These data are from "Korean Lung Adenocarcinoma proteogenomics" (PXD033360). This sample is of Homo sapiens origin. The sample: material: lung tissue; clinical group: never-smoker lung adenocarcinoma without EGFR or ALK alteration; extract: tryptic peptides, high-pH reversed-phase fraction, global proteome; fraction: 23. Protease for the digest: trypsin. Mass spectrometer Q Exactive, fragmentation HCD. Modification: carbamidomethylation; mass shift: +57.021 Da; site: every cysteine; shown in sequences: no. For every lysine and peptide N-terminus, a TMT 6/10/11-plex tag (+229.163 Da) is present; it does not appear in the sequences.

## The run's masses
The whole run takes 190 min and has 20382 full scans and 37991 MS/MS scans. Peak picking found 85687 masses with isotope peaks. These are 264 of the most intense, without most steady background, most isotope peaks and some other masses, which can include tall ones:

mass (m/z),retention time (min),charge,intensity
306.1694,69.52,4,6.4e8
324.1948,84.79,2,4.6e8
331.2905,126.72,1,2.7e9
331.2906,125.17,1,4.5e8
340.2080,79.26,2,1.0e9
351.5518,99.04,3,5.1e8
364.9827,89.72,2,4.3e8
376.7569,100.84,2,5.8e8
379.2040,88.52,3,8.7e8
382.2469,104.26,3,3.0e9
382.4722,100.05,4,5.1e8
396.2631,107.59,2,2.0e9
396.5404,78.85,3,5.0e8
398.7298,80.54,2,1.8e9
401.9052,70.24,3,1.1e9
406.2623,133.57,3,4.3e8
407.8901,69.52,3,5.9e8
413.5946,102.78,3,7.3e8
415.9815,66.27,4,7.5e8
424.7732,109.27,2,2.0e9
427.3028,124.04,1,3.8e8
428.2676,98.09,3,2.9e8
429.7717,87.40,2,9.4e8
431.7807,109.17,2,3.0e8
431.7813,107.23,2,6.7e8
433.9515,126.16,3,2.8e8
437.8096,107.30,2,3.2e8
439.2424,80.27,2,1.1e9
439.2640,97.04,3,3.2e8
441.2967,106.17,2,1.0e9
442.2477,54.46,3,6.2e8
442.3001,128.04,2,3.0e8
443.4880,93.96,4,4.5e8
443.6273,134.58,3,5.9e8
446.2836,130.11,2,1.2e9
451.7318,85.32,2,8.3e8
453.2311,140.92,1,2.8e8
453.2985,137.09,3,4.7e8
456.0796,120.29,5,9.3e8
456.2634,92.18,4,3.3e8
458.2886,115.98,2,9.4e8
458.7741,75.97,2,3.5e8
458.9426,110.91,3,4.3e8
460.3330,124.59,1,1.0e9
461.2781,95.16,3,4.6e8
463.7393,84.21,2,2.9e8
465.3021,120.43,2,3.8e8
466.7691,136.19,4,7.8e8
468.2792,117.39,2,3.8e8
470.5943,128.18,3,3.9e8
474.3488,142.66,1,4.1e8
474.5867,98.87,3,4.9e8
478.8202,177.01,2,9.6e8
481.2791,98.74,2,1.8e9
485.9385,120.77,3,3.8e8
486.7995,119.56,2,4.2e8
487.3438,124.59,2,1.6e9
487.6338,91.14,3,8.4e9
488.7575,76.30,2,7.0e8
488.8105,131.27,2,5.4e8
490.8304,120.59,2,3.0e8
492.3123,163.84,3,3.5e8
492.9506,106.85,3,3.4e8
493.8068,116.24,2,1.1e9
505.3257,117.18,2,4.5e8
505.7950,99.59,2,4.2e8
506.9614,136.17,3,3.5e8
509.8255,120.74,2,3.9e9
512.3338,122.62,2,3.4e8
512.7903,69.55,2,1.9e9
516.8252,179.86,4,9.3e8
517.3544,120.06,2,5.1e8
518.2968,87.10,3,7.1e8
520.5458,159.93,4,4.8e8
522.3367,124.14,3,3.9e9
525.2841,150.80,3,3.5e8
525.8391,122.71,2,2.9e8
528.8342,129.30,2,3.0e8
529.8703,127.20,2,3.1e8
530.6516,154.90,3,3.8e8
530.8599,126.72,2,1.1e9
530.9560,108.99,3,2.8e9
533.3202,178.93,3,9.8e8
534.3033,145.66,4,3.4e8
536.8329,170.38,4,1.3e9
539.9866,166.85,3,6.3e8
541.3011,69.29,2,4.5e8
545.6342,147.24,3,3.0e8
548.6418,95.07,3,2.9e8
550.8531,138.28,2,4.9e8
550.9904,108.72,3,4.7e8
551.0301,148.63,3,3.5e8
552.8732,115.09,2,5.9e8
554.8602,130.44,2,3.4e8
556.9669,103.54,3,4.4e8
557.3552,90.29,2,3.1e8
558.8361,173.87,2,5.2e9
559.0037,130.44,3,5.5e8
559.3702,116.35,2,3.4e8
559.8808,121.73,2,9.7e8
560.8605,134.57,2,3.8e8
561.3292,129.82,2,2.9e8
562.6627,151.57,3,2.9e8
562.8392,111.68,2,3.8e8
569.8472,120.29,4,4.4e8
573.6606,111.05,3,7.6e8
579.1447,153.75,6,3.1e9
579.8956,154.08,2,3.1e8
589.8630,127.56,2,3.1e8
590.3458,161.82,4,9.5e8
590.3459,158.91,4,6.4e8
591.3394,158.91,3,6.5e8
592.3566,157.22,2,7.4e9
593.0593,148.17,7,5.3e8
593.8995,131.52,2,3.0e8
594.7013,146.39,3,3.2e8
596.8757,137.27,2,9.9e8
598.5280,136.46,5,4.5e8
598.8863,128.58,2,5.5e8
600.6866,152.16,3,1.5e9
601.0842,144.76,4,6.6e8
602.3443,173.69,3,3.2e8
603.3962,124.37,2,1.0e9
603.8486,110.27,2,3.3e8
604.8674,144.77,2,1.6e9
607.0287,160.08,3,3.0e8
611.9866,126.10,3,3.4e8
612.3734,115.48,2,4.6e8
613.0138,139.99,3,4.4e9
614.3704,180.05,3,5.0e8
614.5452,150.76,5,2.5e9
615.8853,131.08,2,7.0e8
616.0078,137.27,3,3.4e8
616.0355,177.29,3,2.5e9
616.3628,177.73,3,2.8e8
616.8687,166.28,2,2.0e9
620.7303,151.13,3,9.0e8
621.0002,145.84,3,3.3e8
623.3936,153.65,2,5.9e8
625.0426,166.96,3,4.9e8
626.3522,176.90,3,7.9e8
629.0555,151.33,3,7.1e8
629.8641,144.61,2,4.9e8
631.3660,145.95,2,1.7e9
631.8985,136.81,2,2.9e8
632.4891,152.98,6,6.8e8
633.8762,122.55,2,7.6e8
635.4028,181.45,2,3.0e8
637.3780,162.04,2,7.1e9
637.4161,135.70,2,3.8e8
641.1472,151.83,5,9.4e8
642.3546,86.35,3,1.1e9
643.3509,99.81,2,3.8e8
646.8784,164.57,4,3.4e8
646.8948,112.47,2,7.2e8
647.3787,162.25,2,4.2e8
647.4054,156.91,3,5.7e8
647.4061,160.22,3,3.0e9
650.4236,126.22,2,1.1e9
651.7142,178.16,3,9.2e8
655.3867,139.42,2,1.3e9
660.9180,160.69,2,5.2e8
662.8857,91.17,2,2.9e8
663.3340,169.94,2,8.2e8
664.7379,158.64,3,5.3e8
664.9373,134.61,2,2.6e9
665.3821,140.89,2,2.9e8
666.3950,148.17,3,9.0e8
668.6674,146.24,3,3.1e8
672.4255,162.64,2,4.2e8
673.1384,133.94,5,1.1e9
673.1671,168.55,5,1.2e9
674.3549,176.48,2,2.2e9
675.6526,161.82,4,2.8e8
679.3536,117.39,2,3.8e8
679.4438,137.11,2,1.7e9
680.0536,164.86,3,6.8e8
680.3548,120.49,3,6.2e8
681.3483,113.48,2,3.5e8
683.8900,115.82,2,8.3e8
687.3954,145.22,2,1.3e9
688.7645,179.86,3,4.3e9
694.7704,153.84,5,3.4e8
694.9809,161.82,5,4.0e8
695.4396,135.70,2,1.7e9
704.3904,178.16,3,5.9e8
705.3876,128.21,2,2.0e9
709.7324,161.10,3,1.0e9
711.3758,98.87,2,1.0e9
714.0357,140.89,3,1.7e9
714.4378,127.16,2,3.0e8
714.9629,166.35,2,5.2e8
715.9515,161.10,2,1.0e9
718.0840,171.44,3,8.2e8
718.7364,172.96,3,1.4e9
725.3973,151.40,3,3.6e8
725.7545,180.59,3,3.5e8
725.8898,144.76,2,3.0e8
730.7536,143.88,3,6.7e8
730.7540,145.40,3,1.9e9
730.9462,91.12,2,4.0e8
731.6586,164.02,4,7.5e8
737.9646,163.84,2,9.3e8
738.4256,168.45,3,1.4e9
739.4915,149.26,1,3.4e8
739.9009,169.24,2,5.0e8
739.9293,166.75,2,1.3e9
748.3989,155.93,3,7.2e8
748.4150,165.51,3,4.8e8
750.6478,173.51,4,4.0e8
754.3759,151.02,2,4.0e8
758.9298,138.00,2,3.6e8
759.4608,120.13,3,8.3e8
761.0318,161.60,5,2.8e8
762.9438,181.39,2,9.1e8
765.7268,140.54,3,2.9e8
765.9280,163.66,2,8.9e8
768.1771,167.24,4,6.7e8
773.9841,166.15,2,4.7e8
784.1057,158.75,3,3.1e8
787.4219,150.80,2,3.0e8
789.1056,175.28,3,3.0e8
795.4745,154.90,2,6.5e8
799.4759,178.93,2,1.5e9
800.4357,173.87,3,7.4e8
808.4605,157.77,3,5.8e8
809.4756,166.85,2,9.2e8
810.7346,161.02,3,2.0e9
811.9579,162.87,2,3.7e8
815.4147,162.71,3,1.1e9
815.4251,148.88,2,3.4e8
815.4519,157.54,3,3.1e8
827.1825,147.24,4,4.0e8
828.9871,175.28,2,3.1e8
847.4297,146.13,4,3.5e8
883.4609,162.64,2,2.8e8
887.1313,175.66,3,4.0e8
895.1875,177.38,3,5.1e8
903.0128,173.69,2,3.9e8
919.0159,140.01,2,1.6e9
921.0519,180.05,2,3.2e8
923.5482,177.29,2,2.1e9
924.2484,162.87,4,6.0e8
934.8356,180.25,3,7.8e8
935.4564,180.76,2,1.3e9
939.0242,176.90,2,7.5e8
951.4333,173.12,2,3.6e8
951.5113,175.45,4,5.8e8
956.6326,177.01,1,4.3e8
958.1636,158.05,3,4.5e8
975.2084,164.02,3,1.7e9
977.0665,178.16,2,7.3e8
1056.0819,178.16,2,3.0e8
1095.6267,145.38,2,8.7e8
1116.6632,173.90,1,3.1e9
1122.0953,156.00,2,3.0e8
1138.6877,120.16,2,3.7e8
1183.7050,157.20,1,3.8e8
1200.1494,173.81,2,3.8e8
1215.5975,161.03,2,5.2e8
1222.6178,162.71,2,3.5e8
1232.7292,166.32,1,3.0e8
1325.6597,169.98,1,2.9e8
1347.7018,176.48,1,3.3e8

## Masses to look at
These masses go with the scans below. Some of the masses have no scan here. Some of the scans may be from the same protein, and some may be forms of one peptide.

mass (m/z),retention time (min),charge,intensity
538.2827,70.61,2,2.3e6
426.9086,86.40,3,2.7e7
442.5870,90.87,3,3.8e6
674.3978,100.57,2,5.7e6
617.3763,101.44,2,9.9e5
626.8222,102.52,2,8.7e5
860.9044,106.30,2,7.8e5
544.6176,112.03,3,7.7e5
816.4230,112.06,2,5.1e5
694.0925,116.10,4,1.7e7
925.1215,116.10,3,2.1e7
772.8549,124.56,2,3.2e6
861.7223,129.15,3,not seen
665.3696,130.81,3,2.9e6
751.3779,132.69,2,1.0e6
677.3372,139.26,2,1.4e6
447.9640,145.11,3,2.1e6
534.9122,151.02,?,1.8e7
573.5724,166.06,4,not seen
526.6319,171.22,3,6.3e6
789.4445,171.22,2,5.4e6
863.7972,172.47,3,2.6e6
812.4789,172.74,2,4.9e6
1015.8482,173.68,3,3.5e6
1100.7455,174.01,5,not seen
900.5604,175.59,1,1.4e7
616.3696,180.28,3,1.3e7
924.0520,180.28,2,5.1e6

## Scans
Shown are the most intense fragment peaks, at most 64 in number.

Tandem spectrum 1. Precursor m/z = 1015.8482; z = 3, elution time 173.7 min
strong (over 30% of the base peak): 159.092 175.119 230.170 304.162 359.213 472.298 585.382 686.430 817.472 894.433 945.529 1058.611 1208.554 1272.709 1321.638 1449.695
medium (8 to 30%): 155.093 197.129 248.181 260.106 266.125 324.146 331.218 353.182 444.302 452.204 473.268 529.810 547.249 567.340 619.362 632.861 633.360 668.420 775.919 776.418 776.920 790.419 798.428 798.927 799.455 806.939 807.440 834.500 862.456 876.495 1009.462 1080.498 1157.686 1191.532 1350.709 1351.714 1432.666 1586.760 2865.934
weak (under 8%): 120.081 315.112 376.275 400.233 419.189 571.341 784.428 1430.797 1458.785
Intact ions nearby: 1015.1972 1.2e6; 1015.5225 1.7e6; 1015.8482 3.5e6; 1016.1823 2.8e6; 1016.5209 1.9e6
Assigned peaks:
175.119 y1 +R
304.162 y2 +E
419.189 y3 +D
547.249 y4 +Q
894.433 y7 +SFI
1009.462 y8 +D
1080.498 y9 +A
1208.554 y10 +Q
1321.638 y11 +L
1449.695 y12 +Q
1586.760 y13 +H
359.213 b1 +E
472.298 b2 +L
585.382 b3 +L
686.430 b4 +T
817.472 b5 +M
945.529 b6 +Q
1058.611 b7 +L
1157.686 b8 +V
1272.709 b9 +D
1458.785 b10 +W
798.428 b11²⁺ +H
862.456 b12²⁺ +Q
1191.532 y10-NH3
1432.666 y12-NH3
668.420 b4-H2O
799.455 b5-H2O
331.218 a1
444.302 a2
1430.797 a10
260.106 int. MQ
266.125 int. HQ
324.146 int. WH
452.204 int. WHQ
120.081 imm. F
159.092 imm. W
230.170 whole tag
798.927 b11²⁺ isotope
Sequence: ELLTMQLVDWHQLQADSFIQDER isolated at M+1
ID confidence: confident, 99%
From: Nuclear pore complex protein Nup98-Nup96 (NUP98, P52948)

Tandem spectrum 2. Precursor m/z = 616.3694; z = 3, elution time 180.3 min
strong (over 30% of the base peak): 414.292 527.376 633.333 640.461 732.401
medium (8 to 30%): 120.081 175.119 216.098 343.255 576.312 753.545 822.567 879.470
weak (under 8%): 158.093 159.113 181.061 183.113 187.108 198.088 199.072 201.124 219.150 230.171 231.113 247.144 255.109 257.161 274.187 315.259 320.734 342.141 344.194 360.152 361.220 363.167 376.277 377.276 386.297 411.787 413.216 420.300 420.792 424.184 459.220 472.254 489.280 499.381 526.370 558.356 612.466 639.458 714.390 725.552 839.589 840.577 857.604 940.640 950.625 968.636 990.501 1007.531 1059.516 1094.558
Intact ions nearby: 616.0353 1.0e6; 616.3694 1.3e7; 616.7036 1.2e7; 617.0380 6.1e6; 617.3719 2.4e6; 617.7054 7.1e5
Assigned peaks:
175.119 y1 +R
274.187 y2 +V
361.220 y3 +S
489.280 y4 +Q
576.312 y5 +S
633.333 y6 +G
732.401 y7 +V
879.470 y8 +F
1007.531 y9 +Q
1094.558 y10 +S
343.255 b1 +L
414.292 b2 +A
527.376 b3 +L
640.461 b4 +L
753.545 b5 +L
840.577 b6 +S
968.636 b7 +Q
158.093 y1-NH3
257.161 y2-NH3
344.194 y3-NH3
472.254 y4-NH3
714.390 y7-H2O
990.501 y9-NH3
822.567 b6-H2O
950.625 b7-H2O
315.259 a1
386.297 a2
499.381 a3
612.466 a4
725.552 a5
940.640 a7
159.113 int. SV-CO
183.113 int. LS-H2O
187.108 int. SV
198.088 int. SQ-H2O
201.124 int. LS
216.098 int. SQ
219.150 int. FV-CO
247.144 int. FV
360.152 int. GSQS
363.167 int. SQF
120.081 imm. F
230.171 whole tag
Sequence: LALLLSQFVGSQSVR
ID confidence: confident, 99%
From: Nuclear pore complex protein Nup98-Nup96 (NUP98, P52948)

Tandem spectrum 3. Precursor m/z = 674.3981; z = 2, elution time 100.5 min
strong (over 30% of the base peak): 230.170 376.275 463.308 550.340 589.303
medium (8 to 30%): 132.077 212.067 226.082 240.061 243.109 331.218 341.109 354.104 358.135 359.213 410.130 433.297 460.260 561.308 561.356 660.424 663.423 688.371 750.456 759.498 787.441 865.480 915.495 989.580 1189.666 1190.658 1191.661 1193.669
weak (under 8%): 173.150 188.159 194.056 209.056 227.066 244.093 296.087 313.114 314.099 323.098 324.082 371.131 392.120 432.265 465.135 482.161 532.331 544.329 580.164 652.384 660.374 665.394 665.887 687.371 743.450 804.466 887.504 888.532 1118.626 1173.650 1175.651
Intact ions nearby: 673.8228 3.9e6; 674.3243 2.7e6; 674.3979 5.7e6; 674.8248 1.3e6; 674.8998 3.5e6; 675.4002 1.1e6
Assigned peaks:
376.275 y1 +K
433.297 y2 +G
561.356 y3 +Q
660.424 y4 +V
759.498 y5 +V
888.532 y6 +E
989.580 y7 +T
359.213 b1 +E
460.260 b2 +T
589.303 b3 +E
688.371 b4 +V
787.441 b5 +V
915.495 b6 +Q
544.329 y3-NH3
331.218 a1
432.265 a2
561.308 a3
660.374 a4
887.504 a6
665.394 prec-H2O²⁺
665.887 prec-NH3²⁺
230.170 whole tag
Sequence: ETEVVQGK
ID confidence: confident, 99%
From: Trophoblast glycoprotein (TPBG, Q13641)

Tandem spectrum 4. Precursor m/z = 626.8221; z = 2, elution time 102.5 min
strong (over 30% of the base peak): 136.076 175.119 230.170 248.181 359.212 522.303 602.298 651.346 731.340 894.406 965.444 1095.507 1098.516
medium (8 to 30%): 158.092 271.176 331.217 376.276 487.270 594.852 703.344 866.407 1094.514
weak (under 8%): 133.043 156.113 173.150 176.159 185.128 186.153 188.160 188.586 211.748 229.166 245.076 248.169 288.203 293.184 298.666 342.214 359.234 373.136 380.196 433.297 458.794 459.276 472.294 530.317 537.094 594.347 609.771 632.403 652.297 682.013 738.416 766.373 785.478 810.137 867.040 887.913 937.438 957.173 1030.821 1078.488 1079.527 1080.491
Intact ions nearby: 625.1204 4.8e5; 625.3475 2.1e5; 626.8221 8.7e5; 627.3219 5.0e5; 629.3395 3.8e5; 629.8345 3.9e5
Assigned peaks:
175.119 y1 +R
288.203 y2 +L
522.303 y4 +YA
651.346 y5 +E
766.373 y6 +D
359.212 b1 +E
487.270 b2 +Q
602.298 b3 +D
731.340 b4 +E
894.406 b5 +Y
965.444 b6 +A
158.092 y1-NH3
271.176 y2-NH3
342.214 y3-NH3
331.217 a1
459.276 a2
703.344 a4
866.407 a5
185.128 int. AL
245.076 int. DE
373.136 int. QDE
136.076 imm. Y
230.170 whole tag
Sequence: EQDEYALR
ID confidence: confident, 99%
From: Trifunctional enzyme subunit beta, mitochondrial (HADHB, P55084)

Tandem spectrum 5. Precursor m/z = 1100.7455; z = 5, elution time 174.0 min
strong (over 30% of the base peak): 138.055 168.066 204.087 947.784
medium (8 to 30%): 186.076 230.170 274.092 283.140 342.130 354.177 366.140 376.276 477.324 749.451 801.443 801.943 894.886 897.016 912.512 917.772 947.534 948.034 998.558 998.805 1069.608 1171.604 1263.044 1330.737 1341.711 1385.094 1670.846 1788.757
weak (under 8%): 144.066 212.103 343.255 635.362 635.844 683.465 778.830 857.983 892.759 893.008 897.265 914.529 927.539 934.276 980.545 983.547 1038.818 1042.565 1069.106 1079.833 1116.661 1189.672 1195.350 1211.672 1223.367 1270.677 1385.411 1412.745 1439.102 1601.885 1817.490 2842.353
Assigned peaks: nothing assigned
Sequence: none found

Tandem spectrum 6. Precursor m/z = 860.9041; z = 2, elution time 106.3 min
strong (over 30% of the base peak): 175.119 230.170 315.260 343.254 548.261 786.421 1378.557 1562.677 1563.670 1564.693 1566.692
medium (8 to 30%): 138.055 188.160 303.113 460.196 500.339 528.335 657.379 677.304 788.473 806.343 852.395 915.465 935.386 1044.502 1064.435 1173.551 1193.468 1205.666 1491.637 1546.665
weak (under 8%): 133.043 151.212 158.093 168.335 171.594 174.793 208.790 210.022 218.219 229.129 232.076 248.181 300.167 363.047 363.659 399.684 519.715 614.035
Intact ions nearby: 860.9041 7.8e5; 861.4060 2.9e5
Assigned peaks:
175.119 y1 +R
548.261 y5
677.304 y6 +E
806.343 y7 +E
935.386 y8 +E
1064.435 y9 +E
1193.468 y10 +E
1378.557 y12 +GQ
343.254 b1 +L
528.335 b3 +GQ
657.379 b4 +E
786.421 b5 +E
915.465 b6 +E
1044.502 b7 +E
1173.551 b8 +E
158.093 y1-NH3
229.129 y2-NH3
300.167 y3-NH3
460.196 y4-NH3
315.260 a1
500.339 a3
852.395 prec-NH3²⁺
232.076 int. AC
303.113 int. ACA
133.043 imm. C(cam)
230.170 whole tag
Sequence: LGQEEEEEACAAR
ID confidence: confident, 99%
From: Tetratricopeptide repeat protein 22 (TTC22, Q5TAA0)

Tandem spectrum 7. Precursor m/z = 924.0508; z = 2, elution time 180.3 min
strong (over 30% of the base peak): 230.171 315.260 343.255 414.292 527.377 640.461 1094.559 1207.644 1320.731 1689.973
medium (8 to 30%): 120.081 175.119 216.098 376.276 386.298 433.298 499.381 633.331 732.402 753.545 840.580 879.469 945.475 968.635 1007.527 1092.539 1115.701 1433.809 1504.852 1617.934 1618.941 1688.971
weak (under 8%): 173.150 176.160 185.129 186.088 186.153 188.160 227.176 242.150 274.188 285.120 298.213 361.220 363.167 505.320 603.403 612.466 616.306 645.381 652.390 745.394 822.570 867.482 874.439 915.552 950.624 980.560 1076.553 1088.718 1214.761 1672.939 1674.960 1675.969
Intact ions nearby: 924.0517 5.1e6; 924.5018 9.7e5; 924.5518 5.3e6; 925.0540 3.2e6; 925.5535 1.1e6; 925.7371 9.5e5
Same neutral mass as scan 2, in a different charge state and at about the same time. Recurring here: scan 2's y1, y2, y3, y6, y7, y8, y9 and y10.
Assigned peaks:
175.119 y1 +R
274.188 y2 +V
361.220 y3 +S
633.331 y6 +GSQ
732.402 y7 +V
879.469 y8 +F
1007.527 y9 +Q
1094.559 y10 +S
1207.644 y11 +L
1320.731 y12 +L
1433.809 y13 +L
1504.852 y14 +A
343.255 b1 +L
414.292 b2 +A
527.377 b3 +L
640.461 b4 +L
753.545 b5 +L
840.580 b6 +S
968.635 b7 +Q
1115.701 b8 +F
616.306 y6-NH3
1076.553 y10-H2O
822.570 b6-H2O
950.624 b7-H2O
315.260 a1
386.298 a2
499.381 a3
612.466 a4
185.129 int. AL
216.098 int. SQ
227.176 int. LL
298.213 int. ALL
363.167 int. SQF
120.081 imm. F
230.171 whole tag
Sequence: LALLLSQFVGSQSVR
ID confidence: confident, 99%
From: Nuclear pore complex protein Nup98-Nup96 (NUP98, P52948)

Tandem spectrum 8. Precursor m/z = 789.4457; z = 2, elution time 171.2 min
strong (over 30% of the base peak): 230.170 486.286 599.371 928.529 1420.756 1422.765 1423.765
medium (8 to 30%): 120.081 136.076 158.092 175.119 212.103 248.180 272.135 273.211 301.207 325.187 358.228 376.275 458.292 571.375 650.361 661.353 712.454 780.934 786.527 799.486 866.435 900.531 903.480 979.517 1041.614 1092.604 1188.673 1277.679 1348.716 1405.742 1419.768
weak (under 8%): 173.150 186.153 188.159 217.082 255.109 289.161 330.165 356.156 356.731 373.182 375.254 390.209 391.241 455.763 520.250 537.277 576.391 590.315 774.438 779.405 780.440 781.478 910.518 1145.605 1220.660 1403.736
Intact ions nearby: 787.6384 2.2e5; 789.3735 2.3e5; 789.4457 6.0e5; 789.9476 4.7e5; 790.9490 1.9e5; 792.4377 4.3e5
Assigned peaks:
175.119 y1 +R
289.161 y2 +N
390.209 y3 +T
537.277 y4 +F
650.361 y5 +L
779.405 y6 +E
866.435 y7 +S
979.517 y8 +L
1092.604 y9 +L
1220.660 y10 +Q
1277.679 y11 +G
301.207 b1 +A
358.228 b2 +G
486.286 b3 +Q
599.371 b4 +L
712.454 b5 +L
799.486 b6 +S
928.529 b7 +E
1041.614 b8 +L
1188.673 b9 +F
158.092 y1-NH3
272.135 y2-NH3
373.182 y3-NH3
520.250 y4-NH3
781.478 b6-H2O
910.518 b7-H2O
273.211 a1
458.292 a3
571.375 a4
900.531 a7
780.440 prec-H2O²⁺
780.934 prec-NH3²⁺
217.082 int. SE
330.165 int. LSE
120.081 imm. F
230.170 whole tag
Sequence: AGQLLSELFTNR
ID confidence: probable, 85%
Other contenders: AGQLISELFTNR (unlikely, 15%)
The I/L forms fit the peaks equally well.
From: Liver carboxylesterase 1 (CES1, P23141) (or a close relative)

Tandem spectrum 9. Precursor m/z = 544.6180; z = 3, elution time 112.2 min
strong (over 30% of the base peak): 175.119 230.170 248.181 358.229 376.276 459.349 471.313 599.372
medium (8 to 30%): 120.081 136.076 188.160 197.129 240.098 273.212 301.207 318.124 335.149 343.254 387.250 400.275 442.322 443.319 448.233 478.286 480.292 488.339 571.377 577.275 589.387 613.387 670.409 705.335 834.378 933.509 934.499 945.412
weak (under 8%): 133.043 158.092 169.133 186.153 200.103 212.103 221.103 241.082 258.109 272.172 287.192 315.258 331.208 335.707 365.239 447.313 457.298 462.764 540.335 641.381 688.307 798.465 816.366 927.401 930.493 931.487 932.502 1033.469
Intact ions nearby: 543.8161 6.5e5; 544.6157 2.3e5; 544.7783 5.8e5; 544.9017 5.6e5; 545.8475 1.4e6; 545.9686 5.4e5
Assigned peaks:
175.119 y1 +R
335.149 y2 +C
448.233 y3 +L
577.275 y4 +E
705.335 y5 +Q
834.378 y6 +E
1033.469 y8 +AQ
301.207 b1 +A
358.229 b2 +G
471.313 b3 +L
599.372 b4 +Q
670.409 b5 +A
798.465 b6 +Q
158.092 y1-NH3
318.124 y2-NH3
688.307 y5-NH3
816.366 y6-H2O
945.412 y7-NH3
273.212 a1
443.319 a3
571.377 a4
133.043 imm. C(cam)
230.170 whole tag
Sequence: AGLQAQEQELCR
ID confidence: confident, 99%
From: Serine/threonine-protein kinase MRCK gamma (CDC42BPG, Q6DT37)

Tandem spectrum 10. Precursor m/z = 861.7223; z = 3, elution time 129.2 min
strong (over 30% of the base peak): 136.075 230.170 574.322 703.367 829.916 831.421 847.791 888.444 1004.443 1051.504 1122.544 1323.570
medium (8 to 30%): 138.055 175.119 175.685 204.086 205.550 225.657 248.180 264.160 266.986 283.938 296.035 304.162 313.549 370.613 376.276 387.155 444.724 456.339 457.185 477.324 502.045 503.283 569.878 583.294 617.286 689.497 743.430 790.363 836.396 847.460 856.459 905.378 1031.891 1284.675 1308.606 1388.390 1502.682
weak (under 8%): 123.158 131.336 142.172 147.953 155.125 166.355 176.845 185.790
Assigned peaks:
175.119 y1 +R
304.162 y2 +E
617.286 y5 +SPE
905.378 y8 +GCA
1004.443 y9 +V
1323.570 y12 +GFD
503.283 b2 +CL
574.322 b3 +A
703.367 b4 +E
831.421 b5 +Q
888.444 b6 +G
1051.504 b7 +Y
1122.544 b8 +A
457.185 int. HGFD
136.075 imm. Y
230.170 whole tag
Sequence: CLAEQGYAHGFDVGCASPEER isolated at M+1
ID confidence: confident, 99%
From: Tetratricopeptide repeat protein 22 (TTC22, Q5TAA0)

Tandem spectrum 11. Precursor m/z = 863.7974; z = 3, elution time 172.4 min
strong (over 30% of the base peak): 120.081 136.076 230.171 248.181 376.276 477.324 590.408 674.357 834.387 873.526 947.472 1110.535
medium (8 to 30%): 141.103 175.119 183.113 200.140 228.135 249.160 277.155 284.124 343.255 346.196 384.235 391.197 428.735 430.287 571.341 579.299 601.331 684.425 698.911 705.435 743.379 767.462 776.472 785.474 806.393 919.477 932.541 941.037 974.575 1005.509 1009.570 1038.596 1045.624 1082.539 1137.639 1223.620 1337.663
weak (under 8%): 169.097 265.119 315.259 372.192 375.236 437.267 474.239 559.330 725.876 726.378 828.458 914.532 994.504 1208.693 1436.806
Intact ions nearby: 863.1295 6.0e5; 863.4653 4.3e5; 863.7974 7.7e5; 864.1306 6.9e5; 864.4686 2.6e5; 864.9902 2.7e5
Assigned peaks:
376.276 y1 +K
477.324 y2 +T
590.408 y3 +L
705.435 y4 +D
776.472 y5 +A
873.526 y6 +P
437.267 y6²⁺
974.575 y7 +T
1137.639 y8 +Y
343.255 b1 +L
430.287 b2 +S
559.330 b3 +E
674.357 b4 +D
834.387 b5 +C
947.472 b6 +L
1110.535 b7 +Y
1223.620 b8 +L
1337.663 b9 +N
315.259 a1
806.393 a5
919.477 a6
1082.539 a7
141.103 int. PA-CO
169.097 int. PA
200.140 int. LN-CO
228.135 int. LN
249.160 int. LY-CO
265.119 int. YT
277.155 int. LY
284.124 int. PAD
391.197 int. YLN
136.076 imm. Y
230.171 whole tag
Sequence: LSEDCLYLNIYTPADLTK isolated at M+2
ID confidence: confident, 99%
From: Liver carboxylesterase 1 (CES1, P23141) (or a close relative)

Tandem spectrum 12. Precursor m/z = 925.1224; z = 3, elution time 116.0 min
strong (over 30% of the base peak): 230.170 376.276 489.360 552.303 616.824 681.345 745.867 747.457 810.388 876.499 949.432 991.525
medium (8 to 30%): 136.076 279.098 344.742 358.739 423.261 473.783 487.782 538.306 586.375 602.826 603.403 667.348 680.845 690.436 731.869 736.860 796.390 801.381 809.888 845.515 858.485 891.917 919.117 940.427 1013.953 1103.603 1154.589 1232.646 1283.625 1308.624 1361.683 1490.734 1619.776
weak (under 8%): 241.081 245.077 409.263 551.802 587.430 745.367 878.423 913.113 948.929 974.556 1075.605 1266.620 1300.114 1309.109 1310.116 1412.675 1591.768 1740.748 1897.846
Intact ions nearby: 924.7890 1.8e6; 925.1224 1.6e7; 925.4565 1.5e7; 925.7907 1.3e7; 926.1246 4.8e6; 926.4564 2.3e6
Assigned peaks:
376.276 y1 +K
489.360 y2 +L
603.403 y3 +N
690.436 y4 +S
747.457 y5 +G
876.499 y6 +E
991.525 y7 +D
1154.589 y8 +Y
1283.625 y9 +E
1412.675 y10 +E
587.430 b1 +K
358.739 b2²⁺ +E
845.515 b3 +E
423.261 b3²⁺
974.556 b4 +E
487.782 b4²⁺
1103.603 b5 +E
552.303 b5²⁺
1232.646 b6 +E
616.824 b6²⁺
1361.683 b7 +E
681.345 b7²⁺
1490.734 b8 +E
745.867 b8²⁺
1619.776 b9 +E
810.388 b9²⁺
891.917 b10²⁺ +Y
1897.846 b11 +D
949.432 b11²⁺
1013.953 b12²⁺ +E
586.375 y3-NH3
858.485 y6-H2O
736.860 b8-H2O²⁺
801.381 b9-H2O²⁺
940.427 b11-H2O²⁺
1075.605 a5
1591.768 a9
919.117 prec-H2O³⁺
245.077 int. DE
279.098 int. YD
136.076 imm. Y
230.170 whole tag
Sequence: KEEEEEEEEYDEGSNLK
ID confidence: confident, 99%
From: Malectin (MLEC, Q14165)

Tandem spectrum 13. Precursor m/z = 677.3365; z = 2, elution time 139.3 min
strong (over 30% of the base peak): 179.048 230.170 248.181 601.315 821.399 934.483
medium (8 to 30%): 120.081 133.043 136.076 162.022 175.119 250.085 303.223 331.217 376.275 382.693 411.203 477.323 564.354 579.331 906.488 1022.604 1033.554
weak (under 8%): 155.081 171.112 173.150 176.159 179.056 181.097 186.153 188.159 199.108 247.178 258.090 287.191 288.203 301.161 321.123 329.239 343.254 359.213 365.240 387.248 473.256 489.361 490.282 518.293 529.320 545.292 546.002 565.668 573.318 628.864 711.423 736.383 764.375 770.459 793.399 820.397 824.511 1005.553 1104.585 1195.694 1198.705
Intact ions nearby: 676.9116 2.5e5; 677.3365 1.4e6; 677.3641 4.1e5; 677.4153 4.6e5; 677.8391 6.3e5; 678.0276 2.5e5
Assigned peaks:
179.048 y1 +C
250.085 y2 +A
321.123 y3 +A
359.213 b1 +E
473.256 b3 +GG
601.315 b4 +Q
764.375 b5 +Y
821.399 b6 +G
934.483 b7 +L
1033.554 b8 +V
1104.585 b9 +A
331.217 a1
573.318 a4
736.383 a5
793.399 a6
906.488 a7
1005.553 a8
171.112 int. GL
133.043 imm. C(cam)
136.076 imm. Y
230.170 whole tag
Sequence: EGGQYGLVAAC
ID confidence: confident, 99%
From: Trifunctional enzyme subunit beta, mitochondrial (HADHB, P55084)

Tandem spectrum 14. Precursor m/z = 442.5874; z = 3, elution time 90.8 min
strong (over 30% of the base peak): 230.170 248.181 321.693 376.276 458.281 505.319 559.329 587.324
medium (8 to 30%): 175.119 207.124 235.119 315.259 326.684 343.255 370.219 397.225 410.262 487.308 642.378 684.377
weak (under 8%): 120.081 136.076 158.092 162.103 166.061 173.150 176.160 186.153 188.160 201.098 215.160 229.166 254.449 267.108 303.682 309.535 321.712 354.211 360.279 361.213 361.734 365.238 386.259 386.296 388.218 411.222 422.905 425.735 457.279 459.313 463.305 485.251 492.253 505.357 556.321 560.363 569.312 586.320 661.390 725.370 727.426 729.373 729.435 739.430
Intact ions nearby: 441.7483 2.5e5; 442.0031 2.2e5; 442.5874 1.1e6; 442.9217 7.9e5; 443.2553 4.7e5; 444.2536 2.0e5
Assigned peaks:
376.276 y1 +K
505.319 y2 +E
642.378 y3 +H
321.693 y3²⁺
739.430 y4 +P
370.219 y4²⁺
492.253 y6²⁺ +DE
343.255 b1 +L
458.281 b2 +D
587.324 b3 +E
684.377 b4 +P
411.222 b5²⁺ +H
487.308 y2-H2O
361.213 y4-H2O²⁺
425.735 y5-H2O²⁺
569.312 b3-H2O
315.259 a1
559.329 a3
207.124 int. PH-CO
235.119 int. PH
267.108 int. HE
230.170 whole tag
Sequence: LDEPHEK
ID confidence: confident, 99%
From: Ras GTPase-activating protein 2 (RASA2, Q15283)

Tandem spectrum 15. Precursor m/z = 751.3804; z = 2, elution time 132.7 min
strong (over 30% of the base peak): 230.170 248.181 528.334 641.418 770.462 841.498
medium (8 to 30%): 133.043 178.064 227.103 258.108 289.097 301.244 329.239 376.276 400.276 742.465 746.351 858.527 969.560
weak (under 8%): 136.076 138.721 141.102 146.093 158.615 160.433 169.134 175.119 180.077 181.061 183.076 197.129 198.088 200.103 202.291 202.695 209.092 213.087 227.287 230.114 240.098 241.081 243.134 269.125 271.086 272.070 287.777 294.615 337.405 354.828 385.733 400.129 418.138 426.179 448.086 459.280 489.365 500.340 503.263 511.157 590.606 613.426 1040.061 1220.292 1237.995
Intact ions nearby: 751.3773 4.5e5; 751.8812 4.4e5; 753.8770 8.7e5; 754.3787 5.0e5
Assigned peaks:
329.239 b1 +V
400.276 b2 +A
528.334 b3 +Q
641.418 b4 +L
770.462 b5 +E
841.498 b6 +A
969.560 b7 +Q
227.103 y2-H2O
301.244 a1
500.340 a3
613.426 a4
742.465 a5
200.103 int. AQ
230.114 int. QE-CO
240.098 int. QE-H2O
243.134 int. LE
258.108 int. QE
289.097 int. QC
400.129 int. CQE-H2O
418.138 int. CQE
133.043 imm. C(cam)
230.170 whole tag
Sequence: VAQLEAQCQEP
ID confidence: confident, 99%
From: Fibrinogen gamma chain (FGG, P02679)

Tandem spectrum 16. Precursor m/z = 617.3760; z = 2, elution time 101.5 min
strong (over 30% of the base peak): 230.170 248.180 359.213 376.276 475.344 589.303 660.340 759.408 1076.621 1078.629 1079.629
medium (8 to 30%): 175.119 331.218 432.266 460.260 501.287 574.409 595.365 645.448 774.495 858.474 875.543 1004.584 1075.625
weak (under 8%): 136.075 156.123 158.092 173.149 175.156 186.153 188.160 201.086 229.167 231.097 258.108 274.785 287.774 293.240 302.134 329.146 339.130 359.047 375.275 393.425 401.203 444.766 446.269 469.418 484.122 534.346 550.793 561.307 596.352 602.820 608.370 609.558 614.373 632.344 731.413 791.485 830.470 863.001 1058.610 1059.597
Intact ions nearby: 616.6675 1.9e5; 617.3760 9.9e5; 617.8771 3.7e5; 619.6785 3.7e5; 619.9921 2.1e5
Assigned peaks:
376.276 y1 +K
475.344 y2 +V
645.448 y4 +GL
774.495 y5 +E
331.218 b1 +T
460.260 b2 +E
589.303 b3 +E
759.408 b5 +GL
858.474 b6 +V
432.266 a2
561.307 a3
731.413 a5
608.370 prec-H2O²⁺
230.170 whole tag
Sequence: TEEGLVK
ID confidence: unlikely, 25%
From: Calpain-12 (CAPN12, Q6ZSI9), if the peptide is right

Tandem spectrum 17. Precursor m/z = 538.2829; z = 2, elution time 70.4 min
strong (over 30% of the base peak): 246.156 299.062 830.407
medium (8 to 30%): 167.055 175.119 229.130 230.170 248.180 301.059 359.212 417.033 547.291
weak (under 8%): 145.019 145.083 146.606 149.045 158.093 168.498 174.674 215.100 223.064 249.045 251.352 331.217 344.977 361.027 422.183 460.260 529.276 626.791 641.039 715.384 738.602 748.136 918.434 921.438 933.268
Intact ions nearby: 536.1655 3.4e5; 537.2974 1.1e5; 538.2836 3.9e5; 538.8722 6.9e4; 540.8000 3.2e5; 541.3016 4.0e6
Assigned peaks:
175.119 y1 +R
246.156 y2 +A
529.276 y5 +PAD
359.212 b1 +E
460.260 b2 +T
547.291 b3 +S
715.384 b5 +PA
830.407 b6 +D
158.093 y1-NH3
229.130 y2-NH3
331.217 a1
230.170 whole tag
Sequence: ETSPADAR
ID confidence: confident, 98%
From: Rho guanine nucleotide exchange factor 1 (ARHGEF1, Q92888)

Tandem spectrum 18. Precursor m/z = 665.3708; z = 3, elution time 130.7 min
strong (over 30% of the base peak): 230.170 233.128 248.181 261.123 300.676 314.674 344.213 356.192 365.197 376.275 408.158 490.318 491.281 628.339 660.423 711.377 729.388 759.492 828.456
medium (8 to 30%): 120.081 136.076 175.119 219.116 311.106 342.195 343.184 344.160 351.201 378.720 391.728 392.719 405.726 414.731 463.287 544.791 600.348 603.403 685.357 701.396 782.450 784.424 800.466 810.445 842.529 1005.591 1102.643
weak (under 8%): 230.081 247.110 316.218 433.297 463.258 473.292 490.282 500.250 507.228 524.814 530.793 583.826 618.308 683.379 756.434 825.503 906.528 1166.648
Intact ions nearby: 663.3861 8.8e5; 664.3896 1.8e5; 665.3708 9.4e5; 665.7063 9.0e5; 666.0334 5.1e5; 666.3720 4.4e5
Assigned peaks:
376.275 y1 +K
490.318 y2 +N
603.403 y3 +I
660.423 y4 +G
759.492 y5 +V
906.528 y6 +M(ox)
1166.648 y8 +PY
583.826 y8²⁺
344.213 b1 +N
491.281 b2 +F
628.339 b3 +H
314.674 b3²⁺
729.388 b4 +T
365.197 b4²⁺
828.456 b5 +V
414.731 b5²⁺
463.258 b6²⁺ +P
544.791 b7²⁺ +Y
618.308 b8²⁺ +M(ox)
473.292 y2-NH3
842.529 y6-CH4SO
1005.591 y7-CH4SO
1102.643 y8-CH4SO
711.377 b4-H2O
356.192 b4-H2O²⁺
810.445 b5-H2O
405.726 b5-H2O²⁺
316.218 a1
463.287 a2
600.348 a3
701.396 a4
800.466 a5
219.116 int. M(ox)V-CO
233.128 int. PY-CO
247.110 int. M(ox)V
261.123 int. PY
311.106 int. YM(ox)
408.158 int. PYM(ox)
507.228 int. VPYM(ox)
120.081 imm. F
136.076 imm. Y
230.170 whole tag
Sequence: NFHTVPYM(ox)VGINK
ID confidence: confident, 99%
From: Liver carboxylesterase 1 (CES1, P23141)

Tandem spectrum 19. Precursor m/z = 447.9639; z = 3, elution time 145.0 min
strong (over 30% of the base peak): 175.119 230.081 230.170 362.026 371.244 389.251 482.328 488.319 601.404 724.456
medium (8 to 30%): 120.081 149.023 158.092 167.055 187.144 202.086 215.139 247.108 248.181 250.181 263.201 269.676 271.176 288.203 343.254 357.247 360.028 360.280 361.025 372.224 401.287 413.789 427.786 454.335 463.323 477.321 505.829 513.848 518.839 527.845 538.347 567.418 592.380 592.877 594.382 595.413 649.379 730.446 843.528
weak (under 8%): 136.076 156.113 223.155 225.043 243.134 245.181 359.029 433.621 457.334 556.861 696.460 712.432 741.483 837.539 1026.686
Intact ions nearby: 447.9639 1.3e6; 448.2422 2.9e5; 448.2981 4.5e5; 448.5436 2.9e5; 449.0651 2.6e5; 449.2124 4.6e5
Assigned peaks:
175.119 y1 +R
288.203 y2 +L
389.251 y3 +T
488.319 y4 +V
601.404 y5 +I
730.446 y6 +E
843.528 y7 +I
343.254 b1 +L
250.181 b2²⁺ +R
741.483 b4 +IE
371.244 b4²⁺
427.786 b5²⁺ +I
477.321 b6²⁺ +V
527.845 b7²⁺ +T
158.092 y1-NH3
271.176 y2-NH3
372.224 y3-NH3
712.432 y6-H2O
482.328 b2-NH3
595.413 b3-NH3
724.456 b4-NH3
837.539 b5-NH3
518.839 b7-H2O²⁺
187.144 int. TL-CO
215.139 int. TL
243.134 int. IE
230.170 whole tag
Sequence: LRIEIVTLR
ID confidence: confident, 99%
From: Rab GTPase-binding effector protein 2 (RABEP2, Q9H5N1)

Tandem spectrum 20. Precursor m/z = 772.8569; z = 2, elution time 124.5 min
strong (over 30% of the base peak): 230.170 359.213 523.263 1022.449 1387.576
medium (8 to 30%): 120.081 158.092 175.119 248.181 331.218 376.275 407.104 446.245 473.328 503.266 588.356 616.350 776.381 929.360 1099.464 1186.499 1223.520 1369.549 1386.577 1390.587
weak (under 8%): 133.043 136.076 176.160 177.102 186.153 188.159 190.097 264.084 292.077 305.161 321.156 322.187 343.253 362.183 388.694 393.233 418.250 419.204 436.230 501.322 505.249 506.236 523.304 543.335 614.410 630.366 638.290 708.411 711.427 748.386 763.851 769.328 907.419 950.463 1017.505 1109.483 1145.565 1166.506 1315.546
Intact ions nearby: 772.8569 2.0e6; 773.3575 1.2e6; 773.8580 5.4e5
Assigned peaks:
175.119 y1 +R
322.187 y2 +F
436.230 y4 +GG
523.263 y5 +S
638.290 y6 +D
769.328 y7 +M
929.360 y8 +C
1099.464 y10 +GI
1186.499 y11 +S
359.213 b1 +E
446.245 b2 +S
503.266 b3 +G
616.350 b4 +I
776.381 b5 +C
907.419 b6 +M
1022.449 b7 +D
1109.483 b8 +S
1166.506 b9 +G
1223.520 b10 +G
158.092 y1-NH3
305.161 y2-NH3
362.183 y3-NH3
419.204 y4-NH3
505.249 y5-H2O
506.236 y5-NH3
331.218 a1
418.250 a2
588.356 a4
748.386 a5
763.851 prec-H2O²⁺
264.084 int. CM-CO
292.077 int. CM
407.104 int. CMD
120.081 imm. F
133.043 imm. C(cam)
230.170 whole tag
Sequence: ESGICMDSGGFR
ID confidence: confident, 99%
From: Secernin-2 (SCRN2, Q96FV2)

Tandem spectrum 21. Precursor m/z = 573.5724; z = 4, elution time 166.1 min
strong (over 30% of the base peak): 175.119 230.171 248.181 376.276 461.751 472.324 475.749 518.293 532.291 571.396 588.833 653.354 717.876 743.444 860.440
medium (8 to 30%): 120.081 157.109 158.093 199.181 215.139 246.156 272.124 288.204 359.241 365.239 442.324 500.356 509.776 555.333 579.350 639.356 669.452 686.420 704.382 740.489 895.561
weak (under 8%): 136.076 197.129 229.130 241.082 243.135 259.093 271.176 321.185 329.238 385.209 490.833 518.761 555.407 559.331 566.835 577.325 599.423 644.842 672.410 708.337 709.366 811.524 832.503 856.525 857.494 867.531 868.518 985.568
Assigned peaks:
175.119 y1 +R
246.156 y2 +A
359.241 y3 +L
472.324 y4 +L
571.396 y5 +V
686.420 y6 +D
743.444 y7 +G
856.525 y8 +I
985.568 y9 +E
475.749 b6²⁺
532.291 b7²⁺ +L
588.833 b8²⁺ +I
653.354 b9²⁺ +E
717.876 b10²⁺ +E
860.440 b13²⁺ +IGD
157.109 y1-H2O
158.093 y1-NH3
229.130 y2-NH3
385.209 b5-H2O²⁺
644.842 b9-NH3²⁺
709.366 b10-NH3²⁺
215.139 int. IE-CO
241.082 int. EE-H2O
243.135 int. IE
259.093 int. EE
272.124 int. GDV
136.076 imm. Y
230.171 whole tag
Sequence: RQESGYLIEEIGDVLLAR isolated at M+1
ID confidence: confident, 99%
From: Rho guanine nucleotide exchange factor 1 (ARHGEF1, Q92888)

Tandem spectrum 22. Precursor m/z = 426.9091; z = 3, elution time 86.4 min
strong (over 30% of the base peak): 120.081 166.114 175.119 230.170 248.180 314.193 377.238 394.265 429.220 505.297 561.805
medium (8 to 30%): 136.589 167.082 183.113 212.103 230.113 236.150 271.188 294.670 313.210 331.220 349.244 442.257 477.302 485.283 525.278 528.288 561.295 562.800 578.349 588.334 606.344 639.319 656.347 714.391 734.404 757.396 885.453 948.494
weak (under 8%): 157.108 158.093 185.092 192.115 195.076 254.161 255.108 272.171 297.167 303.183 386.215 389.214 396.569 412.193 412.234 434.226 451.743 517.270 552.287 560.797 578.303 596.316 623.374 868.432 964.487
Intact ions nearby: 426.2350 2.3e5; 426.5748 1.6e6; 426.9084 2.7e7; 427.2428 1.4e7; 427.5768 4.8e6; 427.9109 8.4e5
Assigned peaks:
175.119 y1 +R
331.220 y2 +R
166.114 y2²⁺
451.743 y7²⁺
377.238 b1 +F
505.297 b2 +Q
606.344 b3 +T
734.404 b4 +Q
948.494 b6 +VD
157.108 y1-H2O
158.093 y1-NH3
313.210 y2-H2O
314.193 y2-NH3
429.220 y3-NH3
528.288 y4-NH3
656.347 y5-NH3
757.396 y6-NH3
885.453 y7-NH3
588.334 b3-H2O
349.244 a1
477.302 a2
578.349 a3
212.103 int. QT-H2O
230.113 int. QT
120.081 imm. F
230.170 whole tag
Sequence: FQTQVDRR
ID confidence: confident, 99%
From: Secernin-2 (SCRN2, Q96FV2)

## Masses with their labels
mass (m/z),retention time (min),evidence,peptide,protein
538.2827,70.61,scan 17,ETSPADAR,ARHGEF1
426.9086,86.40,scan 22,FQTQVDRR,SCRN2
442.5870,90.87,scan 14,LDEPHEK,RASA2
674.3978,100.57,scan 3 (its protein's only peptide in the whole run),ETEVVQGK,TPBG (rests on one peptide)
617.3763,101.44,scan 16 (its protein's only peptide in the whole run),TEEGLVK (only a guess),"CAPN12, if the peptide is right (rests on one peptide)"
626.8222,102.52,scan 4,EQDEYALR,HADHB
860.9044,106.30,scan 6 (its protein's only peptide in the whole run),LGQEEEEEACAAR,TTC22 (rests on one peptide)
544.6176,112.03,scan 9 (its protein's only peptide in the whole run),AGLQAQEQELCR,CDC42BPG (rests on one peptide)
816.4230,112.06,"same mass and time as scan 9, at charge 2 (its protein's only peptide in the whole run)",AGLQAQEQELCR,CDC42BPG (rests on one peptide)
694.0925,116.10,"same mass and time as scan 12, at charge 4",KEEEEEEEEYDEGSNLK,MLEC
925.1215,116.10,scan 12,KEEEEEEEEYDEGSNLK,MLEC
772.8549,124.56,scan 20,ESGICMDSGGFR,SCRN2
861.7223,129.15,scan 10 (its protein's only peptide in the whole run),CLAEQGYAHGFDVGCASPEER isolated at M+1,TTC22 (rests on one peptide)
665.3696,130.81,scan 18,NFHTVPYM(ox)VGINK,CES1
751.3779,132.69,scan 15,VAQLEAQCQEP,FGG
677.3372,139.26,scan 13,EGGQYGLVAAC,HADHB
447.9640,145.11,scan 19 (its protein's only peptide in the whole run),LRIEIVTLR,RABEP2 (rests on one peptide)
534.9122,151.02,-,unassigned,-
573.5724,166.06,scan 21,RQESGYLIEEIGDVLLAR isolated at M+1,ARHGEF1
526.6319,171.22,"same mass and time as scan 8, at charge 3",AGQLLSELFTNR,CES1 (or a close relative)
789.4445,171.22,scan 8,AGQLLSELFTNR,CES1 (or a close relative)
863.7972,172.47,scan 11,LSEDCLYLNIYTPADLTK isolated at M+2,CES1 (or a close relative)
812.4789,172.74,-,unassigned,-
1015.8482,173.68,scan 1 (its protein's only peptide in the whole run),ELLTMQLVDWHQLQADSFIQDER isolated at M+1,NUP98 (rests on one peptide)
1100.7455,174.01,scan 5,unassigned,-
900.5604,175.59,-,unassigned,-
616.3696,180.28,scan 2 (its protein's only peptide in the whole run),LALLLSQFVGSQSVR,NUP98 (rests on one peptide)
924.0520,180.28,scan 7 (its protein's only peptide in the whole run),LALLLSQFVGSQSVR,NUP98 (rests on one peptide)

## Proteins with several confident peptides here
- Scans 1, 2 and 7: 2 peptides of Nuclear pore complex protein Nup98-Nup96 (NUP98, P52948). These scans cover residues 1358-1395 of its 1817 residues.
- Scans 4 and 13: 2 peptides of Trifunctional enzyme subunit beta, mitochondrial (HADHB, P55084). These scans cover residues 240-247 and 448-458 of its 474 residues.
- Scans 6 and 10: 2 peptides of Tetratricopeptide repeat protein 22 (TTC22, Q5TAA0). These scans cover residues 113-125 and 149-169 of its 569 residues.
- Scans 8, 11 and 18: 3 peptides of Liver carboxylesterase 1 (CES1, P23141). These scans cover residues 93-104, 112-129 and 340-352 of its 567 residues. 2 of the peptides could also come from a close relative.
- Scans 17 and 21: 2 peptides of Rho guanine nucleotide exchange factor 1 (ARHGEF1, Q92888). These scans cover residues 482-499 and 796-803 of its 912 residues.
- Scans 20 and 22: 2 peptides of Secernin-2 (SCRN2, Q96FV2). These scans cover residues 273-284 and 348-355 of its 425 residues.